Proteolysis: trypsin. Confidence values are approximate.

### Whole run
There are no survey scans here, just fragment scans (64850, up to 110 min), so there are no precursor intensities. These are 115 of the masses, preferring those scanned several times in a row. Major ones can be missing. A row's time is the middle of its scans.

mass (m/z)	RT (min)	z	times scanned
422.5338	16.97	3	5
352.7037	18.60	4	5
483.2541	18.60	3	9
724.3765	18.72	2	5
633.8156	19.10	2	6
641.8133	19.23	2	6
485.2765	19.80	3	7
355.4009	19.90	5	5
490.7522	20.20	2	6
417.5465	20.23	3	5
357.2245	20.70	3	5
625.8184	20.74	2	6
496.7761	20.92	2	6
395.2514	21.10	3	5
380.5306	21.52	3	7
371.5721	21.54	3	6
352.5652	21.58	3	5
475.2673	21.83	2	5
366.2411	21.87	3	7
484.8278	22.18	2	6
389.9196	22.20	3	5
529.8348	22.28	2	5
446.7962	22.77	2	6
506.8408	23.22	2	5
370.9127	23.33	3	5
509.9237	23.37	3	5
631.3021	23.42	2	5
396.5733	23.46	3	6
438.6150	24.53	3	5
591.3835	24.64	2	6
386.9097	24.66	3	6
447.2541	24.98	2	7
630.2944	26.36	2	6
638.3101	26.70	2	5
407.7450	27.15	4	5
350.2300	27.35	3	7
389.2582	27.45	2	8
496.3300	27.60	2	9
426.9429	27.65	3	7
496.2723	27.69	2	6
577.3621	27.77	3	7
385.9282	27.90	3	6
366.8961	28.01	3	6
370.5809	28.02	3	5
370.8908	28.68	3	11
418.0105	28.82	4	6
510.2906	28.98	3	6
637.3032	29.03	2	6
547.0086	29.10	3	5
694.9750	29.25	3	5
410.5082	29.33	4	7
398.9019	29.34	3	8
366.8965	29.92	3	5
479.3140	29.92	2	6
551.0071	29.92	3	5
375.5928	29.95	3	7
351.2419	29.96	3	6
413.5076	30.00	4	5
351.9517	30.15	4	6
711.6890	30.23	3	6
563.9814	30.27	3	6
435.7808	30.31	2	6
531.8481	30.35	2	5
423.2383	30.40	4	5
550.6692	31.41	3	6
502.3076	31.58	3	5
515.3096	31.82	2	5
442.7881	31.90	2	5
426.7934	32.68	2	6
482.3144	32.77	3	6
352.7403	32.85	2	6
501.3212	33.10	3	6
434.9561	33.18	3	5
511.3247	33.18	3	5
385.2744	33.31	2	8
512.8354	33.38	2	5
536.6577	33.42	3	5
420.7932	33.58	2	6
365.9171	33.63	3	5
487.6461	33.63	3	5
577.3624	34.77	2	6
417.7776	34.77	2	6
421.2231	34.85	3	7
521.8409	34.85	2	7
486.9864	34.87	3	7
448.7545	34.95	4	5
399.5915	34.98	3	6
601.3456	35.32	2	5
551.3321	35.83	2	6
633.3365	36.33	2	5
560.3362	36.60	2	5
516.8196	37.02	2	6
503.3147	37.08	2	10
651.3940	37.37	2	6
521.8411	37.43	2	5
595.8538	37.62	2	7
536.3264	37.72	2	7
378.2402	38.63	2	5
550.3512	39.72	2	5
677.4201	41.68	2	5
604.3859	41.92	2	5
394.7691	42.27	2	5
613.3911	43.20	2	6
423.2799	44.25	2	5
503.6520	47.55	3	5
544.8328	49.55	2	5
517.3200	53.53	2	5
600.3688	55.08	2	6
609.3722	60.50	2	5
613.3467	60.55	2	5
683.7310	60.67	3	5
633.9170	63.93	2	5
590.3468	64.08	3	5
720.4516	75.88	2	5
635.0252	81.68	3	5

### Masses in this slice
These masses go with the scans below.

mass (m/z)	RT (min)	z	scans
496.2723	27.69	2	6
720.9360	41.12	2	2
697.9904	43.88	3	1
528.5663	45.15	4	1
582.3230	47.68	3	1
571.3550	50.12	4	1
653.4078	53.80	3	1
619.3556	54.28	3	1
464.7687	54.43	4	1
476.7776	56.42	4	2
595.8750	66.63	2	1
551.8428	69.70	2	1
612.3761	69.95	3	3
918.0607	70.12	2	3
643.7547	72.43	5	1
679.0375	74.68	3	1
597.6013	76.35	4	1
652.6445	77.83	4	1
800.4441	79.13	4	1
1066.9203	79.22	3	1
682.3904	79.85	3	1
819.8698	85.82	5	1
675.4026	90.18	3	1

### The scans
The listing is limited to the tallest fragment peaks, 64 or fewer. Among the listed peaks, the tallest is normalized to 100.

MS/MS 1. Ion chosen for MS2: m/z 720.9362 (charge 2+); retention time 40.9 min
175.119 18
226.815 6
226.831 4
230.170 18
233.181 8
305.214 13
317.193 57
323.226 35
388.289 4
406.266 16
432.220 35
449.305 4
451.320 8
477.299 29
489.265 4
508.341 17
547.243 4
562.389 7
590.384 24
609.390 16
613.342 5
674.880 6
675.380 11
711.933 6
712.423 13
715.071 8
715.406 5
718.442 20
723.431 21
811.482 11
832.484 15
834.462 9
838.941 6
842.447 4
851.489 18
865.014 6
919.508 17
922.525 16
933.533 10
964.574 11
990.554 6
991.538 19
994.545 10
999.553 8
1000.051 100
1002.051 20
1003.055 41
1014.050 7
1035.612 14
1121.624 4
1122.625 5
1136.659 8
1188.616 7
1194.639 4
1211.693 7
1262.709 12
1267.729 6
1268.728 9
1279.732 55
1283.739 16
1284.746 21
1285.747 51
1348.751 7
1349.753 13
Annotation:
  451.32 y1
  508.34 y2
  609.39 y3
  723.43 y4
  851.49 y5
  964.57 y6
  1035.61 y7
  406.27 b1
  477.30 b2
  590.38 b3
  718.44 b4
  832.48 b5
  933.53 b6
  990.55 b7
  834.46 y5-17
  449.31 a2
  562.39 a3
  711.93 p-18^2+
  712.42 p-17^2+
  305.21 intact tag
Proposed sequence: [+304.2071]-TAIQNTGK[+304.2071], almost certain

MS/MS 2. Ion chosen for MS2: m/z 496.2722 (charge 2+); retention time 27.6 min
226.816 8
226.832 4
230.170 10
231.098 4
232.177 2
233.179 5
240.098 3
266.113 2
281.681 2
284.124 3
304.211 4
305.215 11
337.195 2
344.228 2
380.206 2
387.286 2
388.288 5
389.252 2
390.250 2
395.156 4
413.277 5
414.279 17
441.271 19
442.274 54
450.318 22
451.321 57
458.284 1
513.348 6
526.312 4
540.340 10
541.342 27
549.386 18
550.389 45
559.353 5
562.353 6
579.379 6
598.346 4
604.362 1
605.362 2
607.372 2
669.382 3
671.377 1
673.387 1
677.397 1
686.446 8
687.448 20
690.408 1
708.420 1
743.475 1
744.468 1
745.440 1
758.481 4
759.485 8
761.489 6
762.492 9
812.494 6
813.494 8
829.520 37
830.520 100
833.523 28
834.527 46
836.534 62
Annotation: none
Proposed sequence: not identified

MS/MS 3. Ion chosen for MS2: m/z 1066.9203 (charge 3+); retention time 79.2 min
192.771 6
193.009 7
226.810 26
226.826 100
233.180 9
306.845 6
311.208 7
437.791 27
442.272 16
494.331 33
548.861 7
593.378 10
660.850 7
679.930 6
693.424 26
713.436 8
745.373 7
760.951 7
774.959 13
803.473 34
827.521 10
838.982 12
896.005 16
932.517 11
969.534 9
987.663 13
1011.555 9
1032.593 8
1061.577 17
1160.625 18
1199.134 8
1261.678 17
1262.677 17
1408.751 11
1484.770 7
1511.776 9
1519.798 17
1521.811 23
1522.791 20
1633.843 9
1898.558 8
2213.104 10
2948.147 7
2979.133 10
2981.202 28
Annotation:
  803.47 y7
  932.52 y8
  1160.63 y10
  1261.68 y11
  1408.75 y12
  1522.79 y13
  442.27 b1
  437.79 b2^2+
  987.66 b3
  494.33 b3^2+
  593.38 b5^2+
  693.42 b7^2+
  774.96 b8^2+
  838.98 b9^2+
  896.01 b10^2+
  969.53 b11^2+
  1633.84 y14-17
  1011.56 b12-17^2+
  1262.68 y11 13C
Proposed sequence: [+304.2071]-HK[+304.2071]IPTAEYQNFTEVEPALAYLR, almost certain

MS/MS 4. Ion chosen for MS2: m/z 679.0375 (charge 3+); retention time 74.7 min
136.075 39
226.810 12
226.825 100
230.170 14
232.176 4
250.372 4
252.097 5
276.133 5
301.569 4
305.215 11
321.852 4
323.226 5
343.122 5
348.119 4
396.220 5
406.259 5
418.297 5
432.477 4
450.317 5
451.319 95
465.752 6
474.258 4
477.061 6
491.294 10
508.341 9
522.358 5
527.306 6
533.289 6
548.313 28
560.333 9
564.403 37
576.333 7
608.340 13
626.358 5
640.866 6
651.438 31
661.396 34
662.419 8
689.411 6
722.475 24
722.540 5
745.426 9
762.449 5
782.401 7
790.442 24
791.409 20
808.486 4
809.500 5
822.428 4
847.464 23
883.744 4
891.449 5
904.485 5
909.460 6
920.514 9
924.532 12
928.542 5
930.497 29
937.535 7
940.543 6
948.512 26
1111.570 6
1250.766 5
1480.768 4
Annotation: none
Proposed sequence: no reliable match

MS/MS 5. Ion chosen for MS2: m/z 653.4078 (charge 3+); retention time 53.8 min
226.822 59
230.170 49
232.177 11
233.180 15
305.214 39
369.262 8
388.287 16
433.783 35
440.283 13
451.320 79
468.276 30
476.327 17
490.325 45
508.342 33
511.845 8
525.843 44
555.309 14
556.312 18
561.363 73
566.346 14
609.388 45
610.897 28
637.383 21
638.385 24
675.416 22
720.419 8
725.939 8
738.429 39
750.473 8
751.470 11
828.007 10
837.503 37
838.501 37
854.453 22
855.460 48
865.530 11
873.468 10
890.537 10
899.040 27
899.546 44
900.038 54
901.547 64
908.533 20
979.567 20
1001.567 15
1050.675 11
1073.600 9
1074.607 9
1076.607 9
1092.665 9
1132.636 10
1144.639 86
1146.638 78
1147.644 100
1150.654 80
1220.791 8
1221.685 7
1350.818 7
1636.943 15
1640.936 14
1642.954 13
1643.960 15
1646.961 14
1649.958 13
Annotation:
  451.32 y1
  508.34 y2
  609.39 y3
  738.43 y4
  837.50 y5
  908.53 y6
  979.57 y7
  1092.67 y8
  1221.69 y9
  369.26 b1^2+
  433.78 b2^2+
  490.33 b3^2+
  1050.68 b4
  525.84 b4^2+
  561.36 b5^2+
  1220.79 b6
  610.90 b6^2+
  675.42 b7^2+
  725.94 b8^2+
  720.42 y4-18
  890.54 y6-18
  305.21 intact tag
  838.50 y5 13C
Proposed sequence: [+304.2071]-K[+304.2071]EIAAVETGK[+304.2071], almost certain

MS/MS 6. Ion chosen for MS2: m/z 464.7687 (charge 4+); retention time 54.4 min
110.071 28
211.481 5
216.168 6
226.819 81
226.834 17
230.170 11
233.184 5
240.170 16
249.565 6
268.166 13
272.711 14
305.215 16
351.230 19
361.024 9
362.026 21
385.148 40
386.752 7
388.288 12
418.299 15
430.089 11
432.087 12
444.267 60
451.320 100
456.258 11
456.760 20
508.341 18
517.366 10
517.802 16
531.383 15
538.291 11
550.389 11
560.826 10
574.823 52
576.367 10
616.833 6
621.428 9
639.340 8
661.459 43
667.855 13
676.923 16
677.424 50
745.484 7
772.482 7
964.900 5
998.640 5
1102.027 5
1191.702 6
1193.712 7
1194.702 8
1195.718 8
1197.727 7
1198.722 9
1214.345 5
Annotation:
  451.32 y1
  386.75 b4^2+
  444.27 b5^2+
  517.80 b6^2+
  574.82 b7^2+
  639.34 b8^2+
  667.86 b9^2+
  305.22 intact tag
Proposed sequence: [+304.2071]-RLPTDFNEGAK[+304.2071], almost certain

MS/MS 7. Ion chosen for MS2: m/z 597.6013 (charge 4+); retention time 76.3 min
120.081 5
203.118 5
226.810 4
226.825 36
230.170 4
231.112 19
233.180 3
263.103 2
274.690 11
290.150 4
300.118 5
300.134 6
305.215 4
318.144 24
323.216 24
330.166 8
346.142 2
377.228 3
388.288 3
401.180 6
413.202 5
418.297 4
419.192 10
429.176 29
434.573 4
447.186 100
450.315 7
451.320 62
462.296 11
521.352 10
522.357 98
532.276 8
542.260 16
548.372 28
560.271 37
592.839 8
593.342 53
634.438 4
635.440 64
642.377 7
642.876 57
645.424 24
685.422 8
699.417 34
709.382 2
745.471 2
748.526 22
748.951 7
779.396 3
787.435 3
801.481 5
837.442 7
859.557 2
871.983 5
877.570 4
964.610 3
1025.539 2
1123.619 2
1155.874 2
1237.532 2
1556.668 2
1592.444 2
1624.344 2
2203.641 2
Annotation:
  451.32 y1
  548.37 y2
  274.69 y2^2+
  645.42 y3
  323.22 y3^2+
  462.30 b3^2+
  593.34 b5^2+
  642.88 b6^2+
  699.42 b7^2+
  748.95 b8^2+
  871.98 b10^2+
  346.14 VMD internal
  120.08 F immonium
  305.22 intact tag
Proposed sequence: [+304.2071]-GEK[+304.2071]FDVIVMDPPK[+304.2071], almost certain

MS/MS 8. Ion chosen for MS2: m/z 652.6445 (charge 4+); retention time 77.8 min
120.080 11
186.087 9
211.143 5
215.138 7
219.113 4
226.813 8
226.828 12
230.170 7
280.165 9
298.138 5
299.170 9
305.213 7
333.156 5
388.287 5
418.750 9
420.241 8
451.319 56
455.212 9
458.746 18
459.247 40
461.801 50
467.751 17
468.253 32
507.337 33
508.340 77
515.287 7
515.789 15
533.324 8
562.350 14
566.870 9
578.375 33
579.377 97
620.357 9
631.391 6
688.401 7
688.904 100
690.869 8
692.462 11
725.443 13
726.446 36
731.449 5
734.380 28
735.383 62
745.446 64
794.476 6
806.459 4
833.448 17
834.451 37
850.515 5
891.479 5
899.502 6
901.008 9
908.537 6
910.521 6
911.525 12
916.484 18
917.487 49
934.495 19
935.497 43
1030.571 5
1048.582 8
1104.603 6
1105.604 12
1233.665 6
Annotation:
  451.32 y1
  579.38 y2
  692.46 y3
  908.54 y5
  461.80 b3^2+
  566.87 b5^2+
  631.39 b6^2+
  688.90 b7^2+
  745.45 b8^2+
  850.52 b10^2+
  562.35 y2-17
  455.21 PLED internal
  305.21 intact tag
Proposed sequence: [+304.2071]-QGK[+304.2071]PLEDLPLSELQK[+304.2071], almost certain

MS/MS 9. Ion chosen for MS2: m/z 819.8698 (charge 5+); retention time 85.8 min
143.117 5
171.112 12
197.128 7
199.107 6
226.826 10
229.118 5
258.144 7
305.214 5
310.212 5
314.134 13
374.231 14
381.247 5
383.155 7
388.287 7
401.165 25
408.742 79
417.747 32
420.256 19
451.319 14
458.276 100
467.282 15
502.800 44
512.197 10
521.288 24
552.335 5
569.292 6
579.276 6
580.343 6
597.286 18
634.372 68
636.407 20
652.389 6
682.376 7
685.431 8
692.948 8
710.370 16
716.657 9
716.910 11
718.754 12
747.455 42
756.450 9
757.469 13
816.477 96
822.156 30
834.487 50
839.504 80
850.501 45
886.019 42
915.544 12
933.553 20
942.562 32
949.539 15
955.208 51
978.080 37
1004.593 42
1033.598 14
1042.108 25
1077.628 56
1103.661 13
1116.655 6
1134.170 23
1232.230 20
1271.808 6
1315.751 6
Annotation:
  451.32 y1
  685.43 y3
  839.50 y5
  420.26 y5^2+
  1271.81 y6
  636.41 y6^2+
  692.95 y7^2+
  757.47 y8^2+
  850.50 y10^2+
  886.02 y11^2+
  942.56 y12^2+
  978.08 y13^2+
  652.39 y13^3+
  1042.11 y14^2+
  1077.63 y15^2+
  718.75 y15^3+
  1134.17 y16^2+
  756.45 y16^3+
  1232.23 y18^2+
  955.21 y22^3+
  521.29 b2
  634.37 b3
  747.46 b4
  834.49 b5
  933.55 b6
  1004.59 b7
  1103.66 b8
  1033.60 y14-17^2+
  915.54 b6-18
  143.12 VA-28 internal
  171.11 VA internal
  197.13 PV internal
  199.11 PT internal
  229.12 DL internal
  258.14 SVA internal
  310.21 PVI internal
  314.13 PTD internal
  381.25 PVIA internal
  401.17 PTDS internal
  580.34 PVIAQA internal
  597.29 PTDSPV internal
  305.21 intact tag
Proposed sequence: [+304.2071]-TDLISVAVEPTDSPVIAQALAGEEIK[+304.2071]PGPHK[+304.2071], almost certain

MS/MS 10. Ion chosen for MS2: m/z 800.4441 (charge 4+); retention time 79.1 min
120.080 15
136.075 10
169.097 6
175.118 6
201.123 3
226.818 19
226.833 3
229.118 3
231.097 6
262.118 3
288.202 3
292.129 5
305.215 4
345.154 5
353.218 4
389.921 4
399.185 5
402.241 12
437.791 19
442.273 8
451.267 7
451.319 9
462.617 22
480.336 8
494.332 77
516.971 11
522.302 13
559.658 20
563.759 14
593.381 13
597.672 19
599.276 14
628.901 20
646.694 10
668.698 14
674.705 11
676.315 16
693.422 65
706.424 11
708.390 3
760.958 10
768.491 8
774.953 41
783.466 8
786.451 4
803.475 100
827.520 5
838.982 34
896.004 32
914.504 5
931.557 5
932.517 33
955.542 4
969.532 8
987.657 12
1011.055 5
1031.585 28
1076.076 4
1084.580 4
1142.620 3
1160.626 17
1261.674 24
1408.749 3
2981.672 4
The same neutral mass as scan 3, in a different charge state and at about the same time. Shared peaks include that scan's b9^2+, b10^2+, b11^2+, y7, y8, y10, y11 and y12.
Annotation:
  175.12 y1
  288.20 y2
  451.27 y3
  522.30 y4
  706.42 y6
  803.48 y7
  402.24 y7^2+
  932.52 y8
  1031.59 y9
  1160.63 y10
  1261.67 y11
  1408.75 y12
  442.27 b1
  437.79 b2^2+
  987.66 b3
  494.33 b3^2+
  593.38 b5^2+
  628.90 b6^2+
  693.42 b7^2+
  462.62 b7^3+
  774.95 b8^2+
  516.97 b8^3+
  838.98 b9^2+
  559.66 b9^3+
  896.00 b10^2+
  597.67 b10^3+
  969.53 b11^2+
  646.69 b11^3+
  1084.58 b13^2+
  786.45 y7-17
  914.50 y8-18
  1142.62 y10-18
  1011.06 b12-18^2+
  1076.08 b13-17^2+
  169.10 PA internal
  201.12 EV-28 internal
  229.12 EV internal
  231.10 TE internal
  262.12 NF internal
  292.13 YQ internal
  353.22 PALA internal
  399.19 PTAE internal
  120.08 F immonium
  136.08 Y immonium
  305.22 intact tag
Proposed sequence: [+304.2071]-HK[+304.2071]IPTAEYQNFTEVEPALAYLR, almost certain

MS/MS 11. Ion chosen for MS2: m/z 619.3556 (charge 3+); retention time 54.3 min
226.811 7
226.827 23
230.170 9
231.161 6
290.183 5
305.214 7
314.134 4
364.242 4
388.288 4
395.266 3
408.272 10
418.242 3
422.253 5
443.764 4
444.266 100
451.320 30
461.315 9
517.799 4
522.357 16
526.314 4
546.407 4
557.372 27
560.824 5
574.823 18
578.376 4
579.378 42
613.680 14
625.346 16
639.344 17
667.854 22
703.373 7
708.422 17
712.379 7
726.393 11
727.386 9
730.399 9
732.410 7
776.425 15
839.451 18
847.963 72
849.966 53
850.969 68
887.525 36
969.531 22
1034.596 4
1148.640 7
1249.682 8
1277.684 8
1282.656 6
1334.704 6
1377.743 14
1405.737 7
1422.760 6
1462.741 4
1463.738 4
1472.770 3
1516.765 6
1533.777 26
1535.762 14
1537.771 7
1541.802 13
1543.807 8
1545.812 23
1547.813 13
Same neutral mass as scan 6, in a different charge state and at about the same time. Shared peaks include scan 6's b5^2+, b6^2+, b7^2+, b8^2+, b9^2+ and y1.
Annotation:
  451.32 y1
  522.36 y2
  579.38 y3
  708.42 y4
  969.53 y6
  1282.66 y9
  461.32 b1
  231.16 b1^2+
  887.53 b5
  444.27 b5^2+
  1034.60 b6
  517.80 b6^2+
  1148.64 b7
  574.82 b7^2+
  1277.68 b8
  639.34 b8^2+
  1334.70 b9
  667.85 b9^2+
  1405.74 b10
  703.37 b10^2+
  1377.74 y10-18
  557.37 b2-17
  546.41 a2
  1249.68 a8
  613.68 p-17^3+
  314.13 PTD internal
  305.21 intact tag
Proposed sequence: [+304.2071]-RLPTDFNEGAK[+304.2071], almost certain

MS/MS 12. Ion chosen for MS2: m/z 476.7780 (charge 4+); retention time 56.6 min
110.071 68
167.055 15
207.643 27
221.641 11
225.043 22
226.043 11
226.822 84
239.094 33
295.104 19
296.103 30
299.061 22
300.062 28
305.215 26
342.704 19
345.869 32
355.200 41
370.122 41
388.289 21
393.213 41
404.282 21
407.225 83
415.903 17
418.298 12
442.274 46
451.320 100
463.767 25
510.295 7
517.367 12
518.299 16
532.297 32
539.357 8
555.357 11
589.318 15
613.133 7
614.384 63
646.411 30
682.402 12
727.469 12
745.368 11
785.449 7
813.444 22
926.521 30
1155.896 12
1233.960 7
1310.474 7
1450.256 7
Annotation:
  451.32 y1
  614.38 y2
  727.47 y3
  442.27 b1
  221.64 b1^2+
  555.36 b2
  342.70 b3^2+
  813.44 b4
  407.23 b4^2+
  926.52 b5
  463.77 b5^2+
  532.30 b6^2+
  355.20 b6^3+
  589.32 b7^2+
  393.21 b7^3+
  785.45 a4
  110.07 H immonium
  305.22 intact tag
Proposed sequence: [+304.2071]-HLEELHNLYK[+304.2071], about even; alternatively [+304.2071]-HIEELHNLYK[+304.2071], about even

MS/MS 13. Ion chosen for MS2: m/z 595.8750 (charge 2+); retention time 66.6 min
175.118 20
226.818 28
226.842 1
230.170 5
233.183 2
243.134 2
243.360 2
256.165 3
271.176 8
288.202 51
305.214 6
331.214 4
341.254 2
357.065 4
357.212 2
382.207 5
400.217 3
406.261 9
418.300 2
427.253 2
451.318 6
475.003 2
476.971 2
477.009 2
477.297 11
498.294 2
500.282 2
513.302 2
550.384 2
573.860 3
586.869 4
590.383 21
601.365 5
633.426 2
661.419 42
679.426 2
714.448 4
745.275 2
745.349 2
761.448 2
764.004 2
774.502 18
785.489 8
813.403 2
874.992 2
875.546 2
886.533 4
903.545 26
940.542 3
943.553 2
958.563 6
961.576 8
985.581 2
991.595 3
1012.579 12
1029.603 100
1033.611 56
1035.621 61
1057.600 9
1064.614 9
Annotation:
  175.12 y1
  288.20 y2
  601.37 y5
  714.45 y6
  785.49 y7
  406.26 b1
  477.30 b2
  590.38 b3
  661.42 b4
  774.50 b5
  903.55 b6
  271.18 y2-17
  400.22 y3-17
  513.30 y4-17
  633.43 a4
  875.55 a6
  586.87 p-18^2+
  256.17 ALA internal
  427.25 LAIE internal
  305.21 intact tag
Proposed sequence: [+304.2071]-TALAIELR, almost certain

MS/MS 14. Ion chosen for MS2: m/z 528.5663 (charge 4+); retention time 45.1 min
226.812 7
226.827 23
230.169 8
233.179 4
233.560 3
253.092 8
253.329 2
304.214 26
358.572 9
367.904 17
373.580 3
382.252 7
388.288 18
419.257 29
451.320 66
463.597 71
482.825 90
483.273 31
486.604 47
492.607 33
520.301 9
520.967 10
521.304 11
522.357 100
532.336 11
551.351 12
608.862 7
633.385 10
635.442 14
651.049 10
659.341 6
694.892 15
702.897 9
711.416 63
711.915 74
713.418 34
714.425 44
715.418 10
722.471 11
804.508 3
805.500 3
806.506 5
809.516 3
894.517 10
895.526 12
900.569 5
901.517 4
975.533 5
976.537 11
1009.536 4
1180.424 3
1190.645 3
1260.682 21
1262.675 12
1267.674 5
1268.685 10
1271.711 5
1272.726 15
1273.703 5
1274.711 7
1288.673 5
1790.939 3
Annotation:
  451.32 y1
  522.36 y2
  635.44 y3
  722.47 y4
  894.52 y6
  1009.54 y7
  419.26 b1
  532.34 b2
  482.83 b3^2+
  551.35 b4^2+
  367.90 b4^3+
  608.86 b5^2+
  694.89 b7^2+
  463.60 b7^3+
  492.61 b8^3+
  253.09 HD internal
  895.53 y6 13C
Proposed sequence: [+304.2071]-NIK[+304.2071]HDGDSLAK[+304.2071] selected as M+1, almost certain

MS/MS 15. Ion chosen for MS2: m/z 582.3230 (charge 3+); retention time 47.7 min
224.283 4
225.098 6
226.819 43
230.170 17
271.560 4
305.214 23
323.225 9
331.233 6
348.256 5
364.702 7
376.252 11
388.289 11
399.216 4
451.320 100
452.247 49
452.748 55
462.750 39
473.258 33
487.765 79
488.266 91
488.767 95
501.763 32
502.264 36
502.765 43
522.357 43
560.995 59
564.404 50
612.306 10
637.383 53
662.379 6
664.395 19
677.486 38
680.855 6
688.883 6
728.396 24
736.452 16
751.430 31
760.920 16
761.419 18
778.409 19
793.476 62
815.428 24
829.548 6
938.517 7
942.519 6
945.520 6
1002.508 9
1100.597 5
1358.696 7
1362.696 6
Annotation:
  451.32 y1
  522.36 y2
  637.38 y3
  736.45 y4
  793.48 y5
  728.40 b3
  815.43 b4
  612.31 b8^2+
  1100.60 y8-64
  664.40 b3-64
  751.43 b4-64
  305.21 intact tag
Proposed sequence: [+304.2071]-YLM[+15.9949]SHGVDAK[+304.2071], almost certain

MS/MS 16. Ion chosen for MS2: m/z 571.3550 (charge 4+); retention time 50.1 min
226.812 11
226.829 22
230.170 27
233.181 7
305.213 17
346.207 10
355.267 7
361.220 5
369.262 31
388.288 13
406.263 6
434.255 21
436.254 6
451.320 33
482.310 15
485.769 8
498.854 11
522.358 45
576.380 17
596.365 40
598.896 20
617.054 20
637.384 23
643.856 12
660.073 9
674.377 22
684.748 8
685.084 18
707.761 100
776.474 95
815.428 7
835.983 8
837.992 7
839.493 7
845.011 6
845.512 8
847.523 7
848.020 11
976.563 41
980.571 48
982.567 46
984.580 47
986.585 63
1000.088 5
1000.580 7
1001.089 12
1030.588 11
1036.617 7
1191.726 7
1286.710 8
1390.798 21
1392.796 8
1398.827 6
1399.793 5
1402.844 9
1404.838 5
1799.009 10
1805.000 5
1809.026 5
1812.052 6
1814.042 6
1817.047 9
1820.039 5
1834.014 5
Annotation:
  451.32 y1
  498.85 y3^2+
  598.90 y5^2+
  617.05 y11^3+
  434.26 b1
  346.21 b3^2+
  1286.71 b9
  643.86 b9^2+
  1399.79 b10
  674.38 b3-17
  485.77 b6-17^2+
  1814.04 b11-18
  406.26 a1
  305.21 intact tag
Proposed sequence: [+304.2071]-ETRPQAVAELK[+304.2071]K[+304.2071], almost certain

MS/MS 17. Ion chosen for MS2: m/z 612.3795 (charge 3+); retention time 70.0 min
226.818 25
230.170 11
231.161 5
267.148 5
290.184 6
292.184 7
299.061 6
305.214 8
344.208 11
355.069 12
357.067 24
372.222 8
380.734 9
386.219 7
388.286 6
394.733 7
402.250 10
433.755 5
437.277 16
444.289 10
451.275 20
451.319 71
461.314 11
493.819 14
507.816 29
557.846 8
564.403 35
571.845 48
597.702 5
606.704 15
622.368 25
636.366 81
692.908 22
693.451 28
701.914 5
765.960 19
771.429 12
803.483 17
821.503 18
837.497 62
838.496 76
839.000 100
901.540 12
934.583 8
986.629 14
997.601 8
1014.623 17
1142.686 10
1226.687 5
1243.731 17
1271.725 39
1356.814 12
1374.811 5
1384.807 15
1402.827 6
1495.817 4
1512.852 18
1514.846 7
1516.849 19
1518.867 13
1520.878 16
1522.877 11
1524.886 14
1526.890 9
Annotation:
  451.32 y1
  564.40 y2
  693.45 y3
  821.50 y4
  934.58 y5
  1374.81 y9
  461.31 b1
  231.16 b1^2+
  344.21 b3^2+
  394.73 b4^2+
  901.54 b5
  451.28 b5^2+
  1014.62 b6
  507.82 b6^2+
  1142.69 b7
  571.85 b7^2+
  1271.73 b8
  636.37 b8^2+
  1384.81 b9
  692.91 b9^2+
  402.25 y4-18^2+
  1356.81 y9-18
  771.43 b4-17
  386.22 b4-17^2+
  997.60 b6-17
  986.63 a6
  1243.73 a8
  606.70 p-17^3+
  305.21 intact tag
Proposed sequence: [+304.2071]-RPETLLQEIK[+304.2071], almost certain

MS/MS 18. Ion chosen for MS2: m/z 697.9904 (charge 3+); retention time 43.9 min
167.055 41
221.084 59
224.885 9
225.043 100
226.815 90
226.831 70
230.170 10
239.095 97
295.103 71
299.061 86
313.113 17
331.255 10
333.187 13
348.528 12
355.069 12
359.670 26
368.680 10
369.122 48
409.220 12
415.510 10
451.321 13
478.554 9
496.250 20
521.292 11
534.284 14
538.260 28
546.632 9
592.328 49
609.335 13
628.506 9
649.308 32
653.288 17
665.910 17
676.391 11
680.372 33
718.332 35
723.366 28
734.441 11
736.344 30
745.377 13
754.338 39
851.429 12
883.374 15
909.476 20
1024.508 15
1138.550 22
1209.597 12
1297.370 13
Annotation:
  333.19 y3
  496.25 y4
  609.34 y5
  680.37 y6
  909.48 y8
  1024.51 y9
  1138.55 y10
  1209.60 y11
  534.28 b2
  649.31 b3
  736.34 b4
  883.37 b5
  718.33 b4-18
Proposed sequence: [+304.2071]-DNDSM[+15.9949]ANDTQALYSAR, almost certain

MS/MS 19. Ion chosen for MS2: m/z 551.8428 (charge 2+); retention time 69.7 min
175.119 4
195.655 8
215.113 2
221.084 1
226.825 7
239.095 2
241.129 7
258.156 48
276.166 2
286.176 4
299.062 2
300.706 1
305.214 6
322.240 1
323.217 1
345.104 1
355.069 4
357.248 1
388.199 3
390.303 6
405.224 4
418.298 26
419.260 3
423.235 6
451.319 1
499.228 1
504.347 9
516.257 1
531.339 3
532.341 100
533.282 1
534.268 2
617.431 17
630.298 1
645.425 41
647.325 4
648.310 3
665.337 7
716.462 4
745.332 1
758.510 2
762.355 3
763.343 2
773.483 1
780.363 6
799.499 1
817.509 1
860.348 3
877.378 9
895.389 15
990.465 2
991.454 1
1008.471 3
Annotation:
  286.18 y3
  419.26 b1
  532.34 b2
  645.43 b3
  716.46 b4
  817.51 b5
  799.50 b5-18
  504.35 a2
  617.43 a3
  305.21 intact tag
Proposed sequence: [+304.2071]-NIIATPAV, highly likely
Likely also present: [+304.2071]-INLLDDNQFTR (3+), giving y1 175.12, y2 276.17, y3 423.24, y5 665.34, b4 758.51, y6 780.36, y7 895.39, y8 1008.47

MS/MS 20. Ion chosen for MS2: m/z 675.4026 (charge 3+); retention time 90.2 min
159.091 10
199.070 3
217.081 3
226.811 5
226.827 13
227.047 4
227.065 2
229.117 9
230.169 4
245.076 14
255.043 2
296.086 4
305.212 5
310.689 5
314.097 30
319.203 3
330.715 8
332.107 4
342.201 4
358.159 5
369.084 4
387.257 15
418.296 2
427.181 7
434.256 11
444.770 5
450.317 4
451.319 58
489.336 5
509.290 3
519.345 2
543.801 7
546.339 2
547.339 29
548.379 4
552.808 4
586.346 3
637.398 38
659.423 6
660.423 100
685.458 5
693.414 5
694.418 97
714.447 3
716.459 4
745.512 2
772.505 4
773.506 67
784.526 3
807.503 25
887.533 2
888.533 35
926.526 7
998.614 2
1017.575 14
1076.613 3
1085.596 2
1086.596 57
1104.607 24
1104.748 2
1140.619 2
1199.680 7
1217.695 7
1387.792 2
Annotation:
  451.32 y1
  637.40 y2
  319.20 y2^2+
  694.42 y3
  807.50 y4
  434.26 b1
  547.34 b2
  660.42 b3
  773.51 b4
  888.53 b5
  1017.58 b6
  1104.61 b7
  1217.70 b8
  1387.79 b10
  310.69 y2-17^2+
  1086.60 b7-18
  1199.68 b8-18
  519.35 a2
  745.51 a4
  1076.61 a7
  199.07 ES-18 internal
  217.08 ES internal
  227.07 DE-18 internal
  229.12 ID internal
  245.08 DE internal
  314.10 DES-18 internal
  332.11 DES internal
  342.20 LID internal
  358.16 IDE internal
  159.09 W immonium
  305.21 intact tag
Proposed sequence: [+304.2071]-ELLIDESLIGWK[+304.2071], almost certain

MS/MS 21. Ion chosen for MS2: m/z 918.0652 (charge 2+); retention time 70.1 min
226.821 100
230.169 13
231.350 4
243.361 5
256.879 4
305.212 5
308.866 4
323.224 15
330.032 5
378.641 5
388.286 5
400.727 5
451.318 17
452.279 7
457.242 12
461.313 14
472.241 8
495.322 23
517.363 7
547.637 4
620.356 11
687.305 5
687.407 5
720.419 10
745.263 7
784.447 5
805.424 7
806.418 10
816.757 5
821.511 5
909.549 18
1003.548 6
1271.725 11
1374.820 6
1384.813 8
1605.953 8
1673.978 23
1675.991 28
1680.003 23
Same neutral mass as scan 17, in a different charge state and at about the same time. Shared peaks include that scan's b1, b8, b9, y1, y4 and y9.
Annotation:
  451.32 y1
  821.51 y4
  1374.82 y9
  461.31 b1
  687.41 b3
  1271.73 b8
  1384.81 b9
  909.55 p-17^2+
  305.21 intact tag
Proposed sequence: [+304.2071]-RPETLLQEIK[+304.2071], almost certain

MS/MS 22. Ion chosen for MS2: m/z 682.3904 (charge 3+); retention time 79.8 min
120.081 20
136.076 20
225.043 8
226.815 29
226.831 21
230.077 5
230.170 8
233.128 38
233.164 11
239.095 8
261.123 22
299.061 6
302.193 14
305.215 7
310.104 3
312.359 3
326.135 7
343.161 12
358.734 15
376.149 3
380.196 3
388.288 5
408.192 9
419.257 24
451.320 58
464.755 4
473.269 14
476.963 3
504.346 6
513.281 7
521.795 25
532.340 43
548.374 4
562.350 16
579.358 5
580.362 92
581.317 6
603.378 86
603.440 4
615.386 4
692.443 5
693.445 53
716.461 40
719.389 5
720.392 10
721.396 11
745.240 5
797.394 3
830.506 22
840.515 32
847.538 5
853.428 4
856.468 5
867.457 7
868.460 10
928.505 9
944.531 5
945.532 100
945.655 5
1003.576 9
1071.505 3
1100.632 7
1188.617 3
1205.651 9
Annotation:
  451.32 y1
  580.36 y2
  693.45 y3
  840.52 y4
  1003.58 y5
  1100.63 y6
  419.26 b1
  532.34 b2
  603.38 b3
  716.46 b4
  830.51 b5
  945.53 b6
  1205.65 b8
  562.35 y2-18
  928.51 b6-17
  1188.62 b8-17
  504.35 a2
  230.08 ND internal
  233.13 PY-28 internal
  261.12 PY internal
  343.16 LND internal
  376.15 DPY internal
  408.19 PYF internal
  120.08 F immonium
  136.08 Y immonium
  305.22 intact tag
Proposed sequence: [+304.2071]-NIALNDPYFIEK[+304.2071], almost certain

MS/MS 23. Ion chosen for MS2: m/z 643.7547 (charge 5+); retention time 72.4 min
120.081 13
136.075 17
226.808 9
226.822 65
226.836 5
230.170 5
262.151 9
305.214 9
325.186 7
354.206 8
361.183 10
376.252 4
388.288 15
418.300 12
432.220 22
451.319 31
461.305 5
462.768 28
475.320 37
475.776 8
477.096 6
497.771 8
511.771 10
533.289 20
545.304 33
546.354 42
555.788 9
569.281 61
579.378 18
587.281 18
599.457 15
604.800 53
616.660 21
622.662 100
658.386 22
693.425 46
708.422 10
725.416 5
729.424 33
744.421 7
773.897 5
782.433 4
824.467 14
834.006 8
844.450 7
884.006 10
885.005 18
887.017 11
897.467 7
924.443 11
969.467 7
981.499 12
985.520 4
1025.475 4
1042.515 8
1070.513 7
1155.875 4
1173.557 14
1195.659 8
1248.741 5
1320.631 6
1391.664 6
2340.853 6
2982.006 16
Annotation:
  451.32 y1
  579.38 y2
  708.42 y3
  985.52 y5
  1195.66 y7
  418.30 b1
  475.32 b2
  725.42 b4
  782.43 b5
  897.47 b6
  136.08 Y immonium
  305.21 intact tag
Proposed sequence: [+304.2071]-IGYSGDSSSDISLK[+304.2071]PLNYEQK[+304.2071] selected as M+1, highly likely

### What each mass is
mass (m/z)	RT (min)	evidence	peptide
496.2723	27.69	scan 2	unassigned
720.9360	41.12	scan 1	[+304.2071]-TAIQNTGK[+304.2071]
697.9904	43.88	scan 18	[+304.2071]-DNDSM[+15.9949]ANDTQALYSAR
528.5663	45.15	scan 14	[+304.2071]-NIK[+304.2071]HDGDSLAK[+304.2071] selected as M+1
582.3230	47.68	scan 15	[+304.2071]-YLM[+15.9949]SHGVDAK[+304.2071]
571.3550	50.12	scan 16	[+304.2071]-ETRPQAVAELK[+304.2071]K[+304.2071]
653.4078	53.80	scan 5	[+304.2071]-K[+304.2071]EIAAVETGK[+304.2071]
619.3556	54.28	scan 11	[+304.2071]-RLPTDFNEGAK[+304.2071]
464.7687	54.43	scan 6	[+304.2071]-RLPTDFNEGAK[+304.2071]
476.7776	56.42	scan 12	[+304.2071]-HLEELHNLYK[+304.2071] (I or L uncertain)
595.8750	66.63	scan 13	[+304.2071]-TALAIELR
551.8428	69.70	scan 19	[+304.2071]-NIIATPAV
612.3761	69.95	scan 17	[+304.2071]-RPETLLQEIK[+304.2071]
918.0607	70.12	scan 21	[+304.2071]-RPETLLQEIK[+304.2071]
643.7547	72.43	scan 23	[+304.2071]-IGYSGDSSSDISLK[+304.2071]PLNYEQK[+304.2071] selected as M+1
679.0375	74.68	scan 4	unassigned
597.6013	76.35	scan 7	[+304.2071]-GEK[+304.2071]FDVIVMDPPK[+304.2071]
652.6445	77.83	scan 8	[+304.2071]-QGK[+304.2071]PLEDLPLSELQK[+304.2071]
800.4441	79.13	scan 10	[+304.2071]-HK[+304.2071]IPTAEYQNFTEVEPALAYLR
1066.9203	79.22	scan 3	[+304.2071]-HK[+304.2071]IPTAEYQNFTEVEPALAYLR
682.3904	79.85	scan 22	[+304.2071]-NIALNDPYFIEK[+304.2071]
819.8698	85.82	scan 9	[+304.2071]-TDLISVAVEPTDSPVIAQALAGEEIK[+304.2071]PGPHK[+304.2071]
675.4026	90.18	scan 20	[+304.2071]-ELLIDESLIGWK[+304.2071]